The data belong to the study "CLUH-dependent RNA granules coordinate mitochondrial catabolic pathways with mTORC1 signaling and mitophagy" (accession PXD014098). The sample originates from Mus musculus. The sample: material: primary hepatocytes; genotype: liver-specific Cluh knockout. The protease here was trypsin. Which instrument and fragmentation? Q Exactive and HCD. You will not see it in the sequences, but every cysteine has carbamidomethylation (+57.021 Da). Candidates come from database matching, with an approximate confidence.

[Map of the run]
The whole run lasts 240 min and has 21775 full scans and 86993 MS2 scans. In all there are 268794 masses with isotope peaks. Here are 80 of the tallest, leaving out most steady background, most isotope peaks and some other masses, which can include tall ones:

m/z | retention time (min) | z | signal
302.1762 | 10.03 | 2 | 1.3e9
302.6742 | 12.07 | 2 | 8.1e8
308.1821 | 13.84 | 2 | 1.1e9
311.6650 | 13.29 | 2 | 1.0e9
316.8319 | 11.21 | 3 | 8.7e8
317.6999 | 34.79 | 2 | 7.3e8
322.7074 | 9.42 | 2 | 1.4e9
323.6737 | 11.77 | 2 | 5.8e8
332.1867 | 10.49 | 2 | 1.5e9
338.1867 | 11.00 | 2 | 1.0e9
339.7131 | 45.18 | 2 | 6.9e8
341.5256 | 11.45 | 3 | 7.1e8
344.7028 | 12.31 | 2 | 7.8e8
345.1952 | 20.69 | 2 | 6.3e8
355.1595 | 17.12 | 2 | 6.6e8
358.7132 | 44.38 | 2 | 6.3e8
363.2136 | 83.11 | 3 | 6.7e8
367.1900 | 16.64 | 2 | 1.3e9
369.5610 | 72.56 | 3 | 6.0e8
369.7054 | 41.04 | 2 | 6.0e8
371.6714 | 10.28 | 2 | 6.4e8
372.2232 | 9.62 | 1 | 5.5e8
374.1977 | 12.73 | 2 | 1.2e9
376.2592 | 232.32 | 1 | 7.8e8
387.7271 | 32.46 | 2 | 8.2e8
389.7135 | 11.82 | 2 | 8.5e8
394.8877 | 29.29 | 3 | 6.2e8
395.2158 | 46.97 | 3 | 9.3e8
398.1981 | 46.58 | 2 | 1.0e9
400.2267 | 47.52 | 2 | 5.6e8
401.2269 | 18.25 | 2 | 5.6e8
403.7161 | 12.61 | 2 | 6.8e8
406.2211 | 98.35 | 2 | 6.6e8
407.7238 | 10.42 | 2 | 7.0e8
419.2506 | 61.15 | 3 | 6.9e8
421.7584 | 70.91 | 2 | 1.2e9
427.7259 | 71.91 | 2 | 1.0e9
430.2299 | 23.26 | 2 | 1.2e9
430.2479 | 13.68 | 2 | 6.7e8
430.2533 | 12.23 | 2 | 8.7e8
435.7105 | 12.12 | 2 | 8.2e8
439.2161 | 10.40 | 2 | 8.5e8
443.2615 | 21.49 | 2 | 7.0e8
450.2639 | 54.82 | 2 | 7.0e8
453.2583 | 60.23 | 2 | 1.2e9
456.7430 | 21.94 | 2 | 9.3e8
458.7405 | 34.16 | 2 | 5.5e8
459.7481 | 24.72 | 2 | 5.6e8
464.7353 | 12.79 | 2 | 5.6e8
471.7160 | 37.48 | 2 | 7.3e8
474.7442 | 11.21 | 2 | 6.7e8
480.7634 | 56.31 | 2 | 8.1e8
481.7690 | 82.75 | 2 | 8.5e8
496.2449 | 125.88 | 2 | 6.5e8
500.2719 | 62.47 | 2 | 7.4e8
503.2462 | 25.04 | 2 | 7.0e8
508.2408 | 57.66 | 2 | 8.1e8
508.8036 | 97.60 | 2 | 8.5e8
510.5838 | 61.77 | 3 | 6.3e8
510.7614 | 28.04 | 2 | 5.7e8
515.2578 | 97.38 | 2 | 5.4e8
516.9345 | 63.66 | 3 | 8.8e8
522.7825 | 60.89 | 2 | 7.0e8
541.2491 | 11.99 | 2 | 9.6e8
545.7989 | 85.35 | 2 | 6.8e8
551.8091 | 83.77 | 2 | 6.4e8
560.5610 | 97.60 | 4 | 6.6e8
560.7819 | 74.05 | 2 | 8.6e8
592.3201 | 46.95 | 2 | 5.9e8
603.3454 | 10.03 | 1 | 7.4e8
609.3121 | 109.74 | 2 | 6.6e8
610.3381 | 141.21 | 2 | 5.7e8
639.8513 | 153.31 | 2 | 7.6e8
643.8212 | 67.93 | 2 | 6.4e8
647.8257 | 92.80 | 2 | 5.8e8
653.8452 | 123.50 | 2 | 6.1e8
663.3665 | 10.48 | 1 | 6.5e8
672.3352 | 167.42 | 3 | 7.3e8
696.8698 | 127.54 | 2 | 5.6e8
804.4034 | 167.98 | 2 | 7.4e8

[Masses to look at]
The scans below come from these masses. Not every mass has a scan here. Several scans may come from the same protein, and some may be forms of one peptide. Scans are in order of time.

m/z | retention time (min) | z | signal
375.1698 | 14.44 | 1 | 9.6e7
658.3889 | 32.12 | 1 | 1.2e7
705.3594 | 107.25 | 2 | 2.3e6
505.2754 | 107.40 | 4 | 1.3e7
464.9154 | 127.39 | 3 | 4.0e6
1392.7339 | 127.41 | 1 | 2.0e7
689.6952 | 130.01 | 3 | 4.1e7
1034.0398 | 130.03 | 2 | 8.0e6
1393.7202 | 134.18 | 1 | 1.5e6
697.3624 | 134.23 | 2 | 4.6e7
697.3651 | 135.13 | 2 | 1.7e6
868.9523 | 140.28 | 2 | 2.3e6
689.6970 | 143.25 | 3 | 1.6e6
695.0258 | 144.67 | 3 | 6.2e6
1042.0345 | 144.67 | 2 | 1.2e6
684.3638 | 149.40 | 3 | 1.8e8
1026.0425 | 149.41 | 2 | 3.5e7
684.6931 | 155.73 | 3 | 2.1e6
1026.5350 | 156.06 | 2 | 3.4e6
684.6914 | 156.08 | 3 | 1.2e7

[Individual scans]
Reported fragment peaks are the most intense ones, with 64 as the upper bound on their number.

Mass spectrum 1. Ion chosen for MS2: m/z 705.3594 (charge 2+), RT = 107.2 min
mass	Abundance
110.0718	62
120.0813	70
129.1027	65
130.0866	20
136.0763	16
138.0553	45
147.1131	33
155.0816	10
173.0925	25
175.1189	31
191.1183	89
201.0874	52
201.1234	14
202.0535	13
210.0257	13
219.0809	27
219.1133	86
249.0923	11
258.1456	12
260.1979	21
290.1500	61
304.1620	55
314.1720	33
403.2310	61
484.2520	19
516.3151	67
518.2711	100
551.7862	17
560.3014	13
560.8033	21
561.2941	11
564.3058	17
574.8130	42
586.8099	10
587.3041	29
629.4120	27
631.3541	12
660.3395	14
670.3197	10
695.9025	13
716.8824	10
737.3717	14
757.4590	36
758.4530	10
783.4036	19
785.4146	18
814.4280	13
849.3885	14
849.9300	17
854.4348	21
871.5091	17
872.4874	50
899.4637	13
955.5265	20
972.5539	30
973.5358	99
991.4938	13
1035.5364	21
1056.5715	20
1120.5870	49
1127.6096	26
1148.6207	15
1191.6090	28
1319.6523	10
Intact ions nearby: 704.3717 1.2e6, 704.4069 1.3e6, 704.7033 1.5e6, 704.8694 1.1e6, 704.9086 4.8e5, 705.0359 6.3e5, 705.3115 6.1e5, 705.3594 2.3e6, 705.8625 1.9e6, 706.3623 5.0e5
Annotated peaks:
* 973.5358 = y8
* 191.1183 = a2
* 219.1133 = b2
* 120.0813 = imm. F
* 516.3151 = y4
* 403.2310 = y3
* 290.1500 = b3
* 304.1620 = y2
* 872.4874 = y7
* 757.4590 = y6
* 175.1189 = y1
* 587.3041 = y10-H2O^2
* 1191.6090 = y10
* 219.0809 = int AM[+15.9949]
* 1127.6096 = y10-CH4SO
* 1056.5715 = y9-CH4SO
* 955.5265 = y8-H2O
* 551.7862 = y9-H2O^2
* 249.0923 = int M[+15.9949]T
Sequence: AFAM[+15.9949]TN[+0.9840]QILVER
ID confidence: 0.95
Alternative assignments: none
Source protein: Carbamoyl-phosphate synthase [ammonia], mitochondrial (Cps1, Q8C196)

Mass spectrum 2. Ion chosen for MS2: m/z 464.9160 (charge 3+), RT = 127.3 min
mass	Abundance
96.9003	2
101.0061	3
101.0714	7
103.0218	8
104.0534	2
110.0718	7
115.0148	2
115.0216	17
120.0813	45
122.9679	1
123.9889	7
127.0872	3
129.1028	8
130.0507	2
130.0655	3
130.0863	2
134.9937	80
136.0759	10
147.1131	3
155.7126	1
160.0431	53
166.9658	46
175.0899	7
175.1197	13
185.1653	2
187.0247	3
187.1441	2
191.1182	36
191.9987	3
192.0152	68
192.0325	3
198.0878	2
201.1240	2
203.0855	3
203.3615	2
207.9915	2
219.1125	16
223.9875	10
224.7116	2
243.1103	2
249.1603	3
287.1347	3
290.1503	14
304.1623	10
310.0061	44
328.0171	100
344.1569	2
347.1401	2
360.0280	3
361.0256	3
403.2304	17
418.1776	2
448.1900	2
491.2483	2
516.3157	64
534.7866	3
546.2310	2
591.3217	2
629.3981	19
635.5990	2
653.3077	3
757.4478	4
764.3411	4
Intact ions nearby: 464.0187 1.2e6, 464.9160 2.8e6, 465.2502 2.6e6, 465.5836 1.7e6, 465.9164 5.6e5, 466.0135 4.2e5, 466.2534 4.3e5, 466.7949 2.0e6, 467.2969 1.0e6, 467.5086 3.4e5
Compared with scan 1, this peptide measures about 16.98 Da lighter. Recurring here: that scan's b2, b3, y1, y2, y3 and y4.
Annotated peaks:
* 516.3157 = y4
* 120.0813 = imm. F
* 191.1182 = a2
* 629.3981 = y5
* 403.2304 = y3
* 219.1125 = b2
* 290.1503 = b3
* 175.1197 = y1
* 304.1623 = y2
* 101.0714 = imm. Q
* 764.3411 = b7
* 287.1347 = y2-NH3
* 104.0534 = imm. M
* 344.1569 = int TNQ
* 418.1776 = int AMTN
* 347.1401 = int MTN
Sequence: AFAMTNQILVER
ID confidence: 0.99
Alternative assignments: none
Source protein: Carbamoyl-phosphate synthase [ammonia], mitochondrial (Cps1, Q8C196)

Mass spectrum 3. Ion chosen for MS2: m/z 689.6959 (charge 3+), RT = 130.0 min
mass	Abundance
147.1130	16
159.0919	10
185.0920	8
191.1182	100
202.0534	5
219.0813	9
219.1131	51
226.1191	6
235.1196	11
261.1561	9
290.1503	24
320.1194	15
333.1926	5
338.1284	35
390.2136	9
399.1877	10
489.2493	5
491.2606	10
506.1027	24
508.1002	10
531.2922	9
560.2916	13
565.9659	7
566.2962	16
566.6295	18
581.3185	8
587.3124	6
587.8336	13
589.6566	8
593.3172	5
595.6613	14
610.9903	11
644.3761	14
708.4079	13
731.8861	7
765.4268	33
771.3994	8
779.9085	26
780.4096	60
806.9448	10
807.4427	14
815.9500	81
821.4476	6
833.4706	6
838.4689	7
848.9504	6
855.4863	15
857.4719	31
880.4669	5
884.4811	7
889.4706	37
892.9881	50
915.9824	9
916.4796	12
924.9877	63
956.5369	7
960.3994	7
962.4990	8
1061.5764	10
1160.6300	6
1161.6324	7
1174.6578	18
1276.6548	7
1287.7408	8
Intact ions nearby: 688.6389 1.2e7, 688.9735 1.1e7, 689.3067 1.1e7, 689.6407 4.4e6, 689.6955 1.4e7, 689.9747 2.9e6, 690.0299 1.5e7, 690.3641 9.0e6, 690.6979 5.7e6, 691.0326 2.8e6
Annotated peaks:
* 191.1182 = a2
* 815.9500 = y14^2
* 924.9877 = y16^2
* 219.1131 = b2
* 892.9881 = y16-CH4SO^2
* 889.4706 = y15^2
* 765.4268 = y13^2
* 857.4719 = y15-CH4SO^2
* 779.9085 = b14-H2O^2
* 290.1503 = b3
* 1174.6578 = y10
* 147.1130 = y1
* 644.3761 = y11^2
* 807.4427 = y14-NH3^2
* 708.4079 = y12^2
* 587.8336 = y10^2
* 916.4796 = y16-NH3^2
* 806.9448 = y14-H2O^2
* 1061.5764 = y9
* 491.2606 = y4
* 159.0919 = imm. W
* 219.0813 = int AM[+15.9949]
* 390.2136 = y3
* 531.2922 = y9^2
* 915.9824 = y16-H2O^2
* 1287.7408 = y11
* 962.4990 = y8
* 833.4706 = y7
* 880.4669 = y15-H2O^2
* 593.3172 = y15^3
* 333.1926 = y2
Sequence: AFAM[+15.9949]TNQILVERSVTGWK
ID confidence: 0.99
Alternative assignments: none
Source protein: Carbamoyl-phosphate synthase [ammonia], mitochondrial (Cps1, Q8C196)

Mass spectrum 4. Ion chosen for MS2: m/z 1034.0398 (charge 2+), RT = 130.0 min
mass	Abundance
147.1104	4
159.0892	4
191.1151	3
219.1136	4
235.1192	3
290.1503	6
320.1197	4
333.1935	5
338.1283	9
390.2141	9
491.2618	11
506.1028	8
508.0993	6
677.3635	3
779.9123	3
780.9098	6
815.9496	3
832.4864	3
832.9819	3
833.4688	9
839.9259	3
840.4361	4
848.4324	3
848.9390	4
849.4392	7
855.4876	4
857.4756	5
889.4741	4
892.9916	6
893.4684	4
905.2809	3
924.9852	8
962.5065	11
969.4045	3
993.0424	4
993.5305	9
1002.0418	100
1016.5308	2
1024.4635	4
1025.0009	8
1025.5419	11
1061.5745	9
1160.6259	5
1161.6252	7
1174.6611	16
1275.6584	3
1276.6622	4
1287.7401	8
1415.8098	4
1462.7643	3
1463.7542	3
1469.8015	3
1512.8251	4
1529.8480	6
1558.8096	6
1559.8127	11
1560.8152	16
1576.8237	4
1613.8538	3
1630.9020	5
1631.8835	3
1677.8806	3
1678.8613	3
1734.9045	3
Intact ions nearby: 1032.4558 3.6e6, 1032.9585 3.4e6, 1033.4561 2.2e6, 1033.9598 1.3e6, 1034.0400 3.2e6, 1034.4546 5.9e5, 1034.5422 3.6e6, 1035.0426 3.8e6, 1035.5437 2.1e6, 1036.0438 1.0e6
Same neutral mass as scan 3, at another charge and at about the same time. The peaks in common include that scan's y7, y8, y9, y10, y11, y14^2, y15^2 and y16^2.
Annotated peaks:
* 1002.0418 = p-CH4SO^2
* 1560.8152 = b14-NH3 isotope
* 1174.6611 = y10
* 1559.8127 = b14-NH3
* 491.2618 = y4
* 1025.5419 = p-NH3^2
* 962.5065 = y8
* 390.2141 = y3
* 1061.5745 = y9
* 833.4688 = y7
* 924.9852 = y16^2
* 1287.7401 = y11
* 892.9916 = y16-CH4SO^2
* 1558.8096 = b14-H2O
* 290.1503 = b3
* 1529.8480 = y13
* 857.4756 = y15-CH4SO^2
* 333.1935 = y2
* 1630.9020 = y14
* 1576.8237 = b14
* 1415.8098 = y12
* 889.4741 = y15^2
* 159.0892 = imm. W
* 1512.8251 = y13-NH3
* 147.1104 = y1
* 219.1136 = b2
* 779.9123 = b14-H2O^2
* 815.9496 = y14^2
* 1613.8538 = y14-NH3
* 677.3635 = y6
* 1677.8806 = b15
* 1734.9045 = b16
* 191.1151 = a2
Sequence: AFAM[+15.9949]TNQILVERSVTGWK
ID confidence: 0.99
Alternative assignments: none
Source protein: Carbamoyl-phosphate synthase [ammonia], mitochondrial (Cps1, Q8C196)

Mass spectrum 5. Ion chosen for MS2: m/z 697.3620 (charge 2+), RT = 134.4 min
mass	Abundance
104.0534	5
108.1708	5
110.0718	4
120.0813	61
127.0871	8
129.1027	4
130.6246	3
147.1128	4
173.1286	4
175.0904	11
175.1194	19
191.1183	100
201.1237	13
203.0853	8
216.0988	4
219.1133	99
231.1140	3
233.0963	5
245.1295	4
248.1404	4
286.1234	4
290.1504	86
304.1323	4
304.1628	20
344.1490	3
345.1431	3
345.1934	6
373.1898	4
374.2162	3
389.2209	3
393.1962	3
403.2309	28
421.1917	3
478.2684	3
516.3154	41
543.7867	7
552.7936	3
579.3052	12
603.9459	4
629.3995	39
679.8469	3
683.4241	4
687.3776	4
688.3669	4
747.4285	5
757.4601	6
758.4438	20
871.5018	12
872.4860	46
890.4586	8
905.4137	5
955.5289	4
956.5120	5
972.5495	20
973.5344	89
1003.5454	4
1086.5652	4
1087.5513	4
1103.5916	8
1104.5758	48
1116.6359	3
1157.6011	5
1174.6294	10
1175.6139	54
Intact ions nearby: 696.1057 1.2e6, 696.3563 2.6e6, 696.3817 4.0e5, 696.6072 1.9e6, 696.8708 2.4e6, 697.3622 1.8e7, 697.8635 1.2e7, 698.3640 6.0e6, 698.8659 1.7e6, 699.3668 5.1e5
Against scan 2, this peptide measures about 0.98 Da heavier. Shared peaks include scan 2's b2, b3, y1, y2, y3, y4 and y5.
Annotated peaks:
* 191.1183 = a2
* 219.1133 = b2
* 973.5344 = y8
* 290.1504 = b3
* 120.0813 = imm. F
* 1175.6139 = y10
* 1104.5758 = y9
* 872.4860 = y7
* 516.3154 = y4
* 629.3995 = y5
* 403.2309 = y3
* 304.1628 = y2
* 758.4438 = y6
* 175.1194 = y1
* 579.3052 = y10-H2O^2
* 175.0904 = int AM-CO
* 203.0853 = int AM
* 543.7867 = y9-H2O^2
* 104.0534 = imm. M
* 1157.6011 = y10-H2O
* 956.5120 = y8-NH3
* 233.0963 = int MT
* 955.5289 = y8-H2O
* 1086.5652 = y9-H2O
* 1087.5513 = y9-NH3
* 304.1323 = int AMT
* 216.0988 = int TN
* 286.1234 = int AMT-H2O
* 345.1431 = int TNQ[+0.9840]
* 421.1917 = b4
* 478.2684 = y8-H2O^2
* 393.1962 = a4
* 552.7936 = y9^2
Sequence: AFAMTNQ[+0.9840]ILVER
ID confidence: 0.85
Alternative assignments: AFAMTN[+0.9840]QILVER (0.10)
These differ only in where the modification sits.
Source protein: Carbamoyl-phosphate synthase [ammonia], mitochondrial (Cps1, Q8C196)

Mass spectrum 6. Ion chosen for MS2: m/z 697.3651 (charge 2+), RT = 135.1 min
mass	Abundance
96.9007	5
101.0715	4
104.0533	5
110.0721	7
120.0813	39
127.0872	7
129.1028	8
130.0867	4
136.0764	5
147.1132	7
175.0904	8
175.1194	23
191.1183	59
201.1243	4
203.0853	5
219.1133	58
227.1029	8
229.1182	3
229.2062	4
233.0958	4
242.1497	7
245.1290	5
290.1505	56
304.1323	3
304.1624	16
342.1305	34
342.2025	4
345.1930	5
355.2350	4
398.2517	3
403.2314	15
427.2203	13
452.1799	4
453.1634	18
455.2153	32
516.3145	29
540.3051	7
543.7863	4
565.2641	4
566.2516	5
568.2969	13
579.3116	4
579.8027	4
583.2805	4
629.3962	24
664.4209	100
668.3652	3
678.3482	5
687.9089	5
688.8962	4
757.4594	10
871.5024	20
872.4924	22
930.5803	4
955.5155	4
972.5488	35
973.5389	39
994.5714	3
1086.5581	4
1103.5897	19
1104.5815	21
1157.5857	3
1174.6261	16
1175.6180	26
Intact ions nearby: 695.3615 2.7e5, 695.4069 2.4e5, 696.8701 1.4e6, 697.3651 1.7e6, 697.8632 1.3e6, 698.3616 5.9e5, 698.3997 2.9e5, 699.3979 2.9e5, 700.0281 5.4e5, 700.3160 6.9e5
The same precursor as scan 5. A modification may sit on another residue here, which would move the fragments between the two sites. Shared peaks include scan 5's y2, y3, y4, y5, y7, y8, y9 and y10.
Annotated peaks:
* 191.1183 = a2
* 219.1133 = b2
* 290.1505 = b3
* 973.5389 = y8
* 120.0813 = imm. F
* 516.3145 = y4
* 1175.6180 = y10
* 629.3962 = y5
* 175.1194 = y1
* 872.4924 = y7
* 1104.5815 = y9
* 304.1624 = y2
* 403.2314 = y3
* 757.4594 = y6
* 175.0904 = int AM-CO
* 242.1497 = int QI
* 203.0853 = int AM
* 104.0533 = imm. M
* 579.8027 = y10-NH3^2
* 543.7863 = y9-H2O^2
* 955.5155 = y8-H2O
* 355.2350 = int QIL
* 342.2025 = int LVE
* 101.0715 = imm. Q
* 201.1243 = int VE-CO
* 1086.5581 = y9-H2O
* 233.0958 = int MT
* 229.1182 = int VE
* 304.1323 = int AMT
Sequence: AFAMTN[+0.9840]QILVER
ID confidence: 0.75
Alternative assignments: AFAMTNQILVER selected as M+1 (0.20)
Deamidation and a 13C precursor both add about 1 Da.
Source protein: Carbamoyl-phosphate synthase [ammonia], mitochondrial (Cps1, Q8C196)

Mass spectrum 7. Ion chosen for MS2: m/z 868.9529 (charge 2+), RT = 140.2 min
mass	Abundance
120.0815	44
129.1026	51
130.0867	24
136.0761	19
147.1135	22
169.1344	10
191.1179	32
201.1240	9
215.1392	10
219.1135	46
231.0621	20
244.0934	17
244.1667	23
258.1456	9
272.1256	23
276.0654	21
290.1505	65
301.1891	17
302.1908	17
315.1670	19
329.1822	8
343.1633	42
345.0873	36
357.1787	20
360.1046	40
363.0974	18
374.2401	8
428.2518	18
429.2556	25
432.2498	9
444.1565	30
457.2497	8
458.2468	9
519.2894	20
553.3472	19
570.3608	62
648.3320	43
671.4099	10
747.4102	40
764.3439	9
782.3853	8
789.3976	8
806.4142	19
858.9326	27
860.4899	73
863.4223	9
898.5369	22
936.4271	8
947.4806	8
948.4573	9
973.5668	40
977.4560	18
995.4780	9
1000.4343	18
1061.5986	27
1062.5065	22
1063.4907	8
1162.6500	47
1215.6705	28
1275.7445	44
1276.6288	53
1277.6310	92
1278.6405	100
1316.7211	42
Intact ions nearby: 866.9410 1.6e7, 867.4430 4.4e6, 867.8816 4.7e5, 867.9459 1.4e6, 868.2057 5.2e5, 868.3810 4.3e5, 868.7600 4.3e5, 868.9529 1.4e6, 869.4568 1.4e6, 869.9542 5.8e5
Relative to scan 2, the neutral mass is about 344.17 Da heavier. Shared peaks include scan 2's b2, b3 and b7. Moved by the same mass: that scan's y1 to 519.2894 (y5 here), y2 to 648.3320 (y6 here), y4 to 860.4899 (y8 here), y5 to 973.5668 (y9 here).
Annotated peaks:
* 860.4899 = y8
* 290.1505 = b3
* 219.1135 = b2
* 120.0815 = imm. F
* 648.3320 = y6
* 1316.7211 = y12
* 973.5668 = y9
* 191.1179 = a2
* 1215.6705 = y11
* 519.2894 = y5
* 258.1456 = y3-H2O
* 764.3439 = b7
Sequence: AFAMTNQILVERSVTG
ID confidence: 0.99
Alternative assignments: none
Source protein: Carbamoyl-phosphate synthase [ammonia], mitochondrial (Cps1, Q8C196)

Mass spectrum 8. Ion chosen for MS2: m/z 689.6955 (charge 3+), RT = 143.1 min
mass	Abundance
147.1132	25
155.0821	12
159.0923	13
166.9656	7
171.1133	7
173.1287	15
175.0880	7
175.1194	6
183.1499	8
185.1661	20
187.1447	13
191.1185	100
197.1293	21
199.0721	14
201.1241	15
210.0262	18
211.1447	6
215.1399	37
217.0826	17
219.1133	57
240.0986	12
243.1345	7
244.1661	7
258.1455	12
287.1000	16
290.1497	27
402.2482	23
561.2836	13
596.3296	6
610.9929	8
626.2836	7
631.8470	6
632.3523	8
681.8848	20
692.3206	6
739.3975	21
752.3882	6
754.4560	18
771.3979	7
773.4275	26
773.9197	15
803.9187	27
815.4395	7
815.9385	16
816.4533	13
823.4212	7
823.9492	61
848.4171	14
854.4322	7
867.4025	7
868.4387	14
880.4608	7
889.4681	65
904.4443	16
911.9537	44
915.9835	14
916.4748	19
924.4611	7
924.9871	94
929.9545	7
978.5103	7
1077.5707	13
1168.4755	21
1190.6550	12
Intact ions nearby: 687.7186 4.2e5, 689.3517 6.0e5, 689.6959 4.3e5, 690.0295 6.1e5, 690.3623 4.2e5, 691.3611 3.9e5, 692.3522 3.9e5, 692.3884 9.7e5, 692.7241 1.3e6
Annotated peaks:
* 191.1185 = a2
* 924.9871 = y16^2
* 889.4681 = y15^2
* 823.9492 = y14^2
* 219.1133 = b2
* 290.1497 = b3
* 773.4275 = y13^2
* 147.1132 = y1
* 916.4748 = y16-NH3^2
* 173.1287 = int VT-CO
* 201.1241 = int VT
* 915.9835 = y16-H2O^2
* 159.0923 = imm. W
* 1077.5707 = y9
* 258.1455 = int VTG
* 1190.6550 = y10
* 978.5103 = y8
* 880.4608 = y15-H2O^2
* 815.4395 = y14-NH3^2
Sequence: AFAMTNQILVERSVTGW[+15.9949]K
ID confidence: 0.35
Alternative assignments: none
Source protein: Carbamoyl-phosphate synthase [ammonia], mitochondrial (Cps1, Q8C196), if the peptide is right

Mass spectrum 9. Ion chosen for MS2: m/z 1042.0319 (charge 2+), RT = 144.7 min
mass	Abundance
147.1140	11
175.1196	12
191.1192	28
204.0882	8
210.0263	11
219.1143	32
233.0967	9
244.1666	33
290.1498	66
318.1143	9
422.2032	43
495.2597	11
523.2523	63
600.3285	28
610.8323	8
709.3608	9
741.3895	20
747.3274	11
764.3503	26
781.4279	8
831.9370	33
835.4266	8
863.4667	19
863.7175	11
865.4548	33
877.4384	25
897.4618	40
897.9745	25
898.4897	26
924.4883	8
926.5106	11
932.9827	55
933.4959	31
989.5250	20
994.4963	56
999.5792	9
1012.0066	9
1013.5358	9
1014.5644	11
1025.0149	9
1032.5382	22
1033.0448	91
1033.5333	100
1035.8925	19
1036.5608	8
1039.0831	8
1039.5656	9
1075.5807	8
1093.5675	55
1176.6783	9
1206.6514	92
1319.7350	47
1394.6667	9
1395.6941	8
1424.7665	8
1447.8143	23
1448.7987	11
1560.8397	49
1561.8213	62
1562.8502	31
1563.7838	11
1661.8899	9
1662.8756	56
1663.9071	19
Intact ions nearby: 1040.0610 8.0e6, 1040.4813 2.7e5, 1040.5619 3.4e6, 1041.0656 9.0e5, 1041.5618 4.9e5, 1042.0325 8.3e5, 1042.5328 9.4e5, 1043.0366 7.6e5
Compared with scan 3, this peptide measures about 15.98 Da heavier. Recurring here: that scan's b2, b3 and y1. Moved by the same mass, divided by the ion's charge: that scan's y15^2 to 897.4618, y16^2 to 932.9827.
Annotated peaks:
* 1033.5333 = p-NH3^2
* 1206.6514 = y10
* 1033.0448 = p-H2O^2
* 290.1498 = b3
* 523.2523 = y4
* 1561.8213 = y13
* 1662.8756 = y14
* 994.4963 = y8
* 1093.5675 = y9
* 932.9827 = y16^2
* 1560.8397 = b14
* 1319.7350 = y11
* 422.2032 = y3
* 897.4618 = y15^2
* 831.9370 = y14^2
* 865.4548 = y7
* 219.1143 = b2
* 191.1192 = a2
* 764.3503 = b7
* 877.4384 = b8
* 1447.8143 = y12
* 747.3274 = b7-NH3
* 147.1140 = y1
* 709.3608 = y6
* 1661.8899 = b15
* 233.0967 = int MT
* 781.4279 = y13^2
Sequence: AFAMTNQILVERSVTGW[+31.9898]K
ID confidence: 0.90
Alternative assignments: none
Source protein: Carbamoyl-phosphate synthase [ammonia], mitochondrial (Cps1, Q8C196)

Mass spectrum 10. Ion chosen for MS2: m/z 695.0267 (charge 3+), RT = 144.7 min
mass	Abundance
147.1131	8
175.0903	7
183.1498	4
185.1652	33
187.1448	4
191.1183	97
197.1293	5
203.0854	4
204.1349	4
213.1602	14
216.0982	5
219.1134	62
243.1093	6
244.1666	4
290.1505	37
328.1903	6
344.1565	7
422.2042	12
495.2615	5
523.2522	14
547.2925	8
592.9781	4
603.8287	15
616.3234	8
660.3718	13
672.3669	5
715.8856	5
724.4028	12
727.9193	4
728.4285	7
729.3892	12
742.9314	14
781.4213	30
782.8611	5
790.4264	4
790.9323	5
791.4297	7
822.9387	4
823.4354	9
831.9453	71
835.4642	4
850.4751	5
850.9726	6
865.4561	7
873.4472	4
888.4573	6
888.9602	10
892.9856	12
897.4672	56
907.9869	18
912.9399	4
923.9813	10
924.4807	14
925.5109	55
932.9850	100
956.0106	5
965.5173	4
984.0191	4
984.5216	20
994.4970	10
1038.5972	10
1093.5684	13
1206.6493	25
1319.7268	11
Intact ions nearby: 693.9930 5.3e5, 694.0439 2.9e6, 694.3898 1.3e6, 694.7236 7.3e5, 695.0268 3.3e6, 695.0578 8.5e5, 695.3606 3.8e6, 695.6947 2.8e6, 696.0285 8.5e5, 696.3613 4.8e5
The same neutral mass as scan 9, in a different charge state and at about the same time. Shared peaks include scan 9's y8, y9, y10, y11, y13^2, y14^2, y15^2 and y16^2.
Annotated peaks:
* 932.9850 = y16^2
* 191.1183 = a2
* 831.9453 = y14^2
* 219.1134 = b2
* 897.4672 = y15^2
* 290.1505 = b3
* 185.1652 = int LV-CO
* 781.4213 = y13^2
* 1206.6493 = y10
* 603.8287 = y10^2
* 213.1602 = int LV
* 924.4807 = y16-H2O^2 isotope
* 523.2522 = y4
* 660.3718 = y11^2
* 1093.5684 = y9
* 724.4028 = y12^2
* 422.2042 = y3
* 1319.7268 = y11
* 994.4970 = y8
* 888.9602 = y15-NH3^2
* 923.9813 = y16-H2O^2
* 823.4354 = y14-NH3^2
* 147.1131 = y1
* 865.4561 = y7
* 344.1565 = int TNQ
* 175.0903 = int AM-CO
* 888.4573 = y15-H2O^2
* 243.1093 = int NQ
* 715.8856 = y12-NH3^2
* 216.0982 = int TN
* 203.0854 = int AM
Sequence: AFAMTNQILVERSVTGW[+31.9898]K
ID confidence: 0.85
Alternative assignments: none
Source protein: Carbamoyl-phosphate synthase [ammonia], mitochondrial (Cps1, Q8C196)

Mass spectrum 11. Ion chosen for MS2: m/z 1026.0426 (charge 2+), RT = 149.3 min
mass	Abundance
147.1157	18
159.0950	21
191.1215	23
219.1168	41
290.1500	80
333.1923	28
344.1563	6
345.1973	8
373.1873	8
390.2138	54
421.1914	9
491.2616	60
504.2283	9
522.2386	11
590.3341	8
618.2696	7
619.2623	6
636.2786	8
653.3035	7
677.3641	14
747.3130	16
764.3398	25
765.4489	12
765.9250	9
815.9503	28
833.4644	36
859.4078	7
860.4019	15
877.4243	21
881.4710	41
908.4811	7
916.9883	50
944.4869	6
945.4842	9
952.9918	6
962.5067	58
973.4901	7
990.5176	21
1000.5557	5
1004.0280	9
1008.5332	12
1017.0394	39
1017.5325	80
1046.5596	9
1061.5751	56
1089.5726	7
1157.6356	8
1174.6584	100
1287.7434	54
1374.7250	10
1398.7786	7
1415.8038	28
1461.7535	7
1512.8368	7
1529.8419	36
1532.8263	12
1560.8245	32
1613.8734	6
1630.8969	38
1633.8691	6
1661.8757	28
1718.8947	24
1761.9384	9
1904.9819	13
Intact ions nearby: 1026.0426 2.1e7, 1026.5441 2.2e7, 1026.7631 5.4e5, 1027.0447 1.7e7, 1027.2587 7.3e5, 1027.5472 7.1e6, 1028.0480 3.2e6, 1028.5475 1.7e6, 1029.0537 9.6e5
Against scan 4, the neutral mass is about 15.99 Da lighter. Recurring here: scan 4's y8, y9, y10, y11, y12, y13, y14 and y14^2. Shifted by that mass, divided by the ion's charge: that scan's b14 to 1560.8245, b15 to 1661.8757, b16 to 1718.8947, y15^2 to 881.4710, y16^2 to 916.9883.
Annotated peaks:
* 1174.6584 = y10
* 290.1500 = b3
* 1017.5325 = p-NH3^2
* 491.2616 = y4
* 962.5067 = y8
* 1061.5751 = y9
* 390.2138 = y3
* 1287.7434 = y11
* 916.9883 = y16^2
* 881.4710 = y15^2
* 1017.0394 = p-H2O^2
* 1630.8969 = y14
* 833.4644 = y7
* 1529.8419 = y13
* 1560.8245 = b14
* 815.9503 = y14^2
* 333.1923 = y2
* 1415.8038 = y12
* 1661.8757 = b15
* 764.3398 = b7
* 1718.8947 = b16
* 990.5176 = b9
* 877.4243 = b8
* 747.3130 = b7-NH3
* 860.4019 = b8-NH3
* 677.3641 = y6
* 1904.9819 = b17
* 1532.8263 = a14
* 522.2386 = b5
* 1374.7250 = b12
* 421.1914 = b4
* 1761.9384 = y15
* 945.4842 = y8-NH3
* 504.2283 = b5-H2O
* 1157.6356 = y10-NH3
* 636.2786 = b6
* 373.1873 = y3-NH3
* 590.3341 = y5
* 973.4901 = b9-NH3
* 1398.7786 = y12-NH3
* 859.4078 = b8-H2O
* 908.4811 = y16-NH3^2
* 1461.7535 = b13
* 618.2696 = b6-H2O
* 1089.5726 = b10
* 952.9918 = b17^2
* 344.1563 = int TNQ
* 1613.8734 = y14-NH3
* 1633.8691 = a15
Sequence: AFAMTNQILVERSVTGWK
ID confidence: 0.99
Alternative assignments: none
Source protein: Carbamoyl-phosphate synthase [ammonia], mitochondrial (Cps1, Q8C196)

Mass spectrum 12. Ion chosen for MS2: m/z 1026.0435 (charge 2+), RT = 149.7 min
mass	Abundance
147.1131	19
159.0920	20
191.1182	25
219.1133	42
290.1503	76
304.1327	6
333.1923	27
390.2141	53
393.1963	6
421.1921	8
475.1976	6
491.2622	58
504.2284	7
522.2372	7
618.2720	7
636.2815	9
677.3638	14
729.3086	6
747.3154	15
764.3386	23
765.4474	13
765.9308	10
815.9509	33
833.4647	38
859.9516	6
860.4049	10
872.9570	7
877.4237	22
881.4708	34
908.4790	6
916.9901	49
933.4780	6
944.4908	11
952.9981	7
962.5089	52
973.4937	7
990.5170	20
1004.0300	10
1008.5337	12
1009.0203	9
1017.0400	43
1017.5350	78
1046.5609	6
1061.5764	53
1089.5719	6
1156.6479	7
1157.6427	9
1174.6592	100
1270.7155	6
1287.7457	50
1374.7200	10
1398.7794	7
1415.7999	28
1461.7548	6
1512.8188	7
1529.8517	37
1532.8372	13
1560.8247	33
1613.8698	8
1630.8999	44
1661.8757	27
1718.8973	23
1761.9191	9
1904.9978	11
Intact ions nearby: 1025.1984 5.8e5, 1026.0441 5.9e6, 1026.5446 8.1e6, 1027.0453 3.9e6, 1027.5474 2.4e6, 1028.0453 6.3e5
The same precursor as scan 11 and at about the same time. Recurring here: that scan's y11, y12, y13, y14, y14^2, y15, y15^2 and y16^2.
Annotated peaks:
* 1174.6592 = y10
* 1017.5350 = p-NH3^2
* 290.1503 = b3
* 491.2622 = y4
* 390.2141 = y3
* 1061.5764 = y9
* 962.5089 = y8
* 1287.7457 = y11
* 916.9901 = y16^2
* 1630.8999 = y14
* 1017.0400 = p-H2O^2
* 219.1133 = b2
* 833.4647 = y7
* 1529.8517 = y13
* 881.4708 = y15^2
* 815.9509 = y14^2
* 1560.8247 = b14
* 1415.7999 = y12
* 1661.8757 = b15
* 333.1923 = y2
* 191.1182 = a2
* 764.3386 = b7
* 1718.8973 = b16
* 877.4237 = b8
* 990.5170 = b9
* 159.0920 = imm. W
* 147.1131 = y1
* 747.3154 = b7-NH3
* 677.3638 = y6
* 1532.8372 = a14
* 944.4908 = y8-H2O
* 860.4049 = b8-NH3
* 1374.7200 = b12
* 636.2815 = b6
* 1761.9191 = y15
* 1157.6427 = y10-NH3
* 421.1921 = b4
* 1613.8698 = y14-NH3
* 522.2372 = b5
* 618.2720 = b6-H2O
* 504.2284 = b5-H2O
* 973.4937 = b9-NH3
* 1156.6479 = y10-H2O
* 952.9981 = b17^2
* 1398.7794 = y12-NH3
* 1512.8188 = y13-NH3
* 872.9570 = y15-NH3^2
* 393.1963 = a4
* 1461.7548 = b13
* 1270.7155 = y11-NH3
* 475.1976 = int MTNQ
* 304.1327 = int AMT
* 908.4790 = y16-NH3^2
* 1089.5719 = b10
* 859.9516 = b16^2
Sequence: AFAMTNQILVERSVTGWK
ID confidence: 0.99
Alternative assignments: none
Source protein: Carbamoyl-phosphate synthase [ammonia], mitochondrial (Cps1, Q8C196)

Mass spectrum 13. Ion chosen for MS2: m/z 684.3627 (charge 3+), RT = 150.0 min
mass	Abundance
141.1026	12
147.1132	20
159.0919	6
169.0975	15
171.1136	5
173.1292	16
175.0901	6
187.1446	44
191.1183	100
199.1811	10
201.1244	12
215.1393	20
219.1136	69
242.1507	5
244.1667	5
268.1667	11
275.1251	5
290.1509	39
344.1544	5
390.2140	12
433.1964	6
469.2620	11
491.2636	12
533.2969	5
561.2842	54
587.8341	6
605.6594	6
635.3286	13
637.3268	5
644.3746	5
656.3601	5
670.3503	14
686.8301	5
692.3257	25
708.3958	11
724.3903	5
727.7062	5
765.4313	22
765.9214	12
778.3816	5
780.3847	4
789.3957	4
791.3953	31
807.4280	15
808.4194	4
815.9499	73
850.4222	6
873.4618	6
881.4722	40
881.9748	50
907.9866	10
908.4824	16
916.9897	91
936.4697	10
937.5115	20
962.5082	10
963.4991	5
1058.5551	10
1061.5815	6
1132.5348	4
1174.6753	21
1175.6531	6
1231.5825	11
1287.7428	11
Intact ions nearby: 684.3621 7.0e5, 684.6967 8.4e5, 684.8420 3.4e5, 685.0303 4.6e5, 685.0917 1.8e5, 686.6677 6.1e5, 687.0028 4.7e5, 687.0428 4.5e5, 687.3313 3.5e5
The same neutral mass as scan 11, at another charge. The peaks in common include that scan's y4, y8, y9, y10, y11, y14^2, y15^2 and y16^2.
Annotated peaks:
* 191.1183 = a2
* 916.9897 = y16^2
* 815.9499 = y14^2
* 219.1136 = b2
* 881.9748 = y15^2 isotope
* 881.4722 = y15^2
* 290.1509 = b3
* 765.4313 = y13^2
* 1174.6753 = y10
* 147.1132 = y1
* 908.4824 = y16-NH3^2
* 173.1292 = int VT-CO
* 807.4280 = y14-NH3^2
* 491.2636 = y4
* 201.1244 = int VT
* 390.2140 = y3
* 1287.7428 = y11
* 907.9866 = y16-H2O^2
* 962.5082 = y8
* 159.0919 = imm. W
* 587.8341 = y10^2
* 1061.5815 = y9
* 644.3746 = y11^2
* 242.1507 = int QI
* 344.1544 = int TNQ
Sequence: AFAMTNQILVERSVTGWK
ID confidence: 0.99
Alternative assignments: none
Source protein: Carbamoyl-phosphate synthase [ammonia], mitochondrial (Cps1, Q8C196)

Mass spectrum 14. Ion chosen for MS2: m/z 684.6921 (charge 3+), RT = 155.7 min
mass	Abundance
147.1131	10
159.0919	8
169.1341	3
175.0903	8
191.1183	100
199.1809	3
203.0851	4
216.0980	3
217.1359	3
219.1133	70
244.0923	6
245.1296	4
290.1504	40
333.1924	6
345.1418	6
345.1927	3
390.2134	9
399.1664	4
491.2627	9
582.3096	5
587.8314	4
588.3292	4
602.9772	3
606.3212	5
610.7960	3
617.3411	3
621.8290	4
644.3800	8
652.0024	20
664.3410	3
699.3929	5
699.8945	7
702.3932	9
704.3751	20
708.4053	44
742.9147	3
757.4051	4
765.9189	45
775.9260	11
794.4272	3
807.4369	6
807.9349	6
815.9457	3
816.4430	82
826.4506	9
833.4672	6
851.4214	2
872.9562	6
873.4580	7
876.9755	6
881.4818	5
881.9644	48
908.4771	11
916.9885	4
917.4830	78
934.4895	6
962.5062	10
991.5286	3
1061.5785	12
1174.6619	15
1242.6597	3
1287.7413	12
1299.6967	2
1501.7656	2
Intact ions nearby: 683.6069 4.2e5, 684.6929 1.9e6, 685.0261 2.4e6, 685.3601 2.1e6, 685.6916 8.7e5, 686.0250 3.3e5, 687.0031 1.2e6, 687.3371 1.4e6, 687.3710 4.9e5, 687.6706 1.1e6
Against scan 12, this peptide measures about 0.98 Da heavier. Recurring here: that scan's y2, y3, y4, y7, y8, y9, y10 and y11. Shifted by that mass, divided by the ion's charge: that scan's y14^2 to 816.4430, y15^2 to 881.9644, y16^2 to 917.4830.
Annotated peaks:
* 191.1183 = a2
* 816.4430 = y14^2
* 917.4830 = y16^2
* 219.1133 = b2
* 881.9644 = y15^2
* 765.9189 = y13^2
* 708.4053 = y12^2
* 290.1504 = b3
* 1174.6619 = y10
* 1287.7413 = y11
* 1061.5785 = y9
* 908.4771 = y16-H2O^2
* 962.5062 = y8
* 147.1131 = y1
* 390.2134 = y3
* 491.2627 = y4
* 644.3800 = y11^2
* 159.0919 = imm. W
* 175.0903 = int AM-CO
* 699.8945 = y12-NH3^2
* 873.4580 = y15-NH3^2
* 345.1418 = int TN[+0.9840]Q
* 833.4672 = y7
* 807.9349 = y14-NH3^2
* 872.9562 = y15-H2O^2
* 244.0923 = int N[+0.9840]Q
* 333.1924 = y2
* 807.4369 = y14-H2O^2
* 203.0851 = int AM
* 587.8314 = y10^2
* 588.3292 = y10^2 isotope
* 757.4051 = y13-NH3^2
* 216.0980 = int N[+0.9840]Q-CO
Sequence: AFAMTN[+0.9840]QILVERSVTGWK
ID confidence: 0.90
Alternative assignments: AFAMTNQ[+0.9840]ILVERSVTGWK (0.05)
These differ only in where the modification sits.
Source protein: Carbamoyl-phosphate synthase [ammonia], mitochondrial (Cps1, Q8C196)

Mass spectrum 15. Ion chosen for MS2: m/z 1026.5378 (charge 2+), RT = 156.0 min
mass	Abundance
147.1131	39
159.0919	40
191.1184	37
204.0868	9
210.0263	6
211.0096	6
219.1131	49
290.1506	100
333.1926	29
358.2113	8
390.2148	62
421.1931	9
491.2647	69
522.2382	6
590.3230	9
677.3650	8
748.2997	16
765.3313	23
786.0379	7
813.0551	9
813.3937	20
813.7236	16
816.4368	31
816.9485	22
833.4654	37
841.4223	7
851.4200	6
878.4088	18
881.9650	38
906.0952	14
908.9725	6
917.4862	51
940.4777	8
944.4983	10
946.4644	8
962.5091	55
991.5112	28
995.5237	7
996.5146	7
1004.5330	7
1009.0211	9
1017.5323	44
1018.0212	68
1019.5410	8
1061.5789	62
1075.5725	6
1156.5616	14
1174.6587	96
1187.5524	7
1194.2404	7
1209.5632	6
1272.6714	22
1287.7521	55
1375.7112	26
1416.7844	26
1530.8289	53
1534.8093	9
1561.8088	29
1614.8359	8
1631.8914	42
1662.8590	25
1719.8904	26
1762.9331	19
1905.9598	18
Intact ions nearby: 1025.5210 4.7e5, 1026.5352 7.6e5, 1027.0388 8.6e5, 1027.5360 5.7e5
Same neutral mass as scan 14, at another charge and at about the same time. A modification may sit on another residue here, which would move the fragments between the two sites. The peaks in common include that scan's y7, y8, y9, y10, y11, y14^2, y15^2 and y16^2.
Annotated peaks:
* 290.1506 = b3
* 1174.6587 = y10
* 491.2647 = y4
* 1018.0212 = p-NH3^2
* 390.2148 = y3
* 1061.5789 = y9
* 1287.7521 = y11
* 962.5091 = y8
* 1530.8289 = y13
* 917.4862 = y16^2
* 219.1131 = b2
* 1017.5323 = p-H2O^2
* 1631.8914 = y14
* 159.0919 = imm. W
* 147.1131 = y1
* 881.9650 = y15^2
* 833.4654 = y7
* 191.1184 = a2
* 816.4368 = y14^2
* 333.1926 = y2
* 1561.8088 = b14
* 991.5112 = b9
* 1719.8904 = b16
* 1375.7112 = b12
* 1416.7844 = y12
* 1662.8590 = b15
* 765.3313 = b7
* 1762.9331 = y15
* 1905.9598 = b17
* 878.4088 = b8
* 748.2997 = b7-NH3
* 944.4983 = y8-H2O
* 590.3230 = y5
* 421.1931 = b4
* 1614.8359 = y14-NH3
* 677.3650 = y6
* 908.9725 = y16-NH3^2
* 522.2382 = b5
Sequence: AFAMTNQ[+0.9840]ILVERSVTGWK
ID confidence: 0.99
Alternative assignments: none
Source protein: Carbamoyl-phosphate synthase [ammonia], mitochondrial (Cps1, Q8C196)

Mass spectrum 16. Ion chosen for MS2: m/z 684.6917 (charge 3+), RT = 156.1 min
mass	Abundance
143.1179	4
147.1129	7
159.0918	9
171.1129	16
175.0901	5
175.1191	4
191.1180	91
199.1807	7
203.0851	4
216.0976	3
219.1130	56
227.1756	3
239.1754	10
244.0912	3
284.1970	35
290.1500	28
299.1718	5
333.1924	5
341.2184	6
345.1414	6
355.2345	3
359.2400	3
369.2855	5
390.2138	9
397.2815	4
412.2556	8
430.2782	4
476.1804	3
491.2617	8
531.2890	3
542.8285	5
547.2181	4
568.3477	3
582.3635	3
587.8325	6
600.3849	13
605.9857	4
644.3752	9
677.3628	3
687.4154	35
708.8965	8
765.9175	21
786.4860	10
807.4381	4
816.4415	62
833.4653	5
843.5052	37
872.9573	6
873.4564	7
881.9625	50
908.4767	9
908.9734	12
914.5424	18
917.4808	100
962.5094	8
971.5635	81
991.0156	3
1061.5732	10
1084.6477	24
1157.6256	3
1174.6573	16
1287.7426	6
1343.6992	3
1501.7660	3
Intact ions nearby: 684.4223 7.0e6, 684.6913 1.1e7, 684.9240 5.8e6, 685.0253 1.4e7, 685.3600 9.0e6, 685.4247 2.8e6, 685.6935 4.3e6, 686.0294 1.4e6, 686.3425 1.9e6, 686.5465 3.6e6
Same precursor as scan 14 and at about the same time. A modification may sit on another residue here, which would move the fragments between the two sites. The peaks in common include that scan's y10, y10^2, y11, y11^2, y13^2, y14^2, y15^2 and y16^2.
Annotated peaks:
* 917.4808 = y16^2
* 191.1180 = a2
* 816.4415 = y14^2
* 219.1130 = b2
* 881.9625 = y15^2
* 290.1500 = b3
* 765.9175 = y13^2
* 1174.6573 = y10
* 908.9734 = y16-NH3^2
* 1061.5732 = y9
* 390.2138 = y3
* 159.0918 = imm. W
* 644.3752 = y11^2
* 908.4767 = y16-H2O^2
* 708.8965 = y12^2
* 491.2617 = y4
* 962.5094 = y8
* 873.4564 = y15-NH3^2
* 147.1129 = y1
* 199.1807 = int IL-CO
* 345.1414 = int TNQ[+0.9840]
* 872.9573 = y15-H2O^2
* 587.8325 = y10^2
* 1287.7426 = y11
* 833.4653 = y7
* 175.0901 = int AM-CO
* 333.1924 = y2
* 807.4381 = y14-H2O^2
* 203.0851 = int AM
* 216.0976 = int TN
* 991.0156 = y17^2
* 531.2890 = y9^2
* 227.1756 = int IL
* 476.1804 = int MTNQ[+0.9840]
* 244.0912 = int NQ[+0.9840]
* 1157.6256 = y10-NH3
* 677.3628 = y6
Sequence: AFAMTNQ[+0.9840]ILVERSVTGWK
ID confidence: 0.90
Alternative assignments: AFAMTN[+0.9840]QILVERSVTGWK (0.05)
These differ only in where the modification sits.
Source protein: Carbamoyl-phosphate synthase [ammonia], mitochondrial (Cps1, Q8C196)

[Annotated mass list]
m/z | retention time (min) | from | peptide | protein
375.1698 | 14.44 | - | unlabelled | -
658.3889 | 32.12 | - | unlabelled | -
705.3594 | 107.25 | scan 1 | AFAM[+15.9949]TN[+0.9840]QILVER | Cps1
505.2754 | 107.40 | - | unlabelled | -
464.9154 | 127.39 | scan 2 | AFAMTNQILVER | Cps1
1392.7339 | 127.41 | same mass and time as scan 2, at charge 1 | AFAMTNQILVER | Cps1
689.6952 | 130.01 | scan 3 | AFAM[+15.9949]TNQILVERSVTGWK | Cps1
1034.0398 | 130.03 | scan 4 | AFAM[+15.9949]TNQILVERSVTGWK | Cps1
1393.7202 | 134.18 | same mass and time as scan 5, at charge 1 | AFAMTNQ[+0.9840]ILVER (site uncertain) | Cps1
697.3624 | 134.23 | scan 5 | AFAMTNQ[+0.9840]ILVER (site uncertain) | Cps1
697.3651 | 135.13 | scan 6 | AFAMTN[+0.9840]QILVER (uncertain) | Cps1
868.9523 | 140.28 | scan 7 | AFAMTNQILVERSVTG | Cps1
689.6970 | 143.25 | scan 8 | AFAMTNQILVERSVTGW[+15.9949]K (only a guess) | Cps1, if the peptide is right
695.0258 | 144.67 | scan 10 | AFAMTNQILVERSVTGW[+31.9898]K | Cps1
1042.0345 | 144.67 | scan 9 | AFAMTNQILVERSVTGW[+31.9898]K | Cps1
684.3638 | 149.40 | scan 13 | AFAMTNQILVERSVTGWK | Cps1
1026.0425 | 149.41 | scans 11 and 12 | AFAMTNQILVERSVTGWK | Cps1
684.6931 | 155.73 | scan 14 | AFAMTN[+0.9840]QILVERSVTGWK (site uncertain) | Cps1
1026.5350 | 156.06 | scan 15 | AFAMTNQ[+0.9840]ILVERSVTGWK | Cps1
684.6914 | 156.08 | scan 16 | AFAMTNQ[+0.9840]ILVERSVTGWK (site uncertain) | Cps1

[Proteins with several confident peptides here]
- Scans 1, 2, 3, 4, 5, 6, 7, 9, 10, 11, 12, 13, 14, 15 and 16: 3 peptides of Carbamoyl-phosphate synthase [ammonia], mitochondrial (Cps1, Q8C196). These scans cover residues 613-630 of its 1500 residues. Scan 8 may belong here too.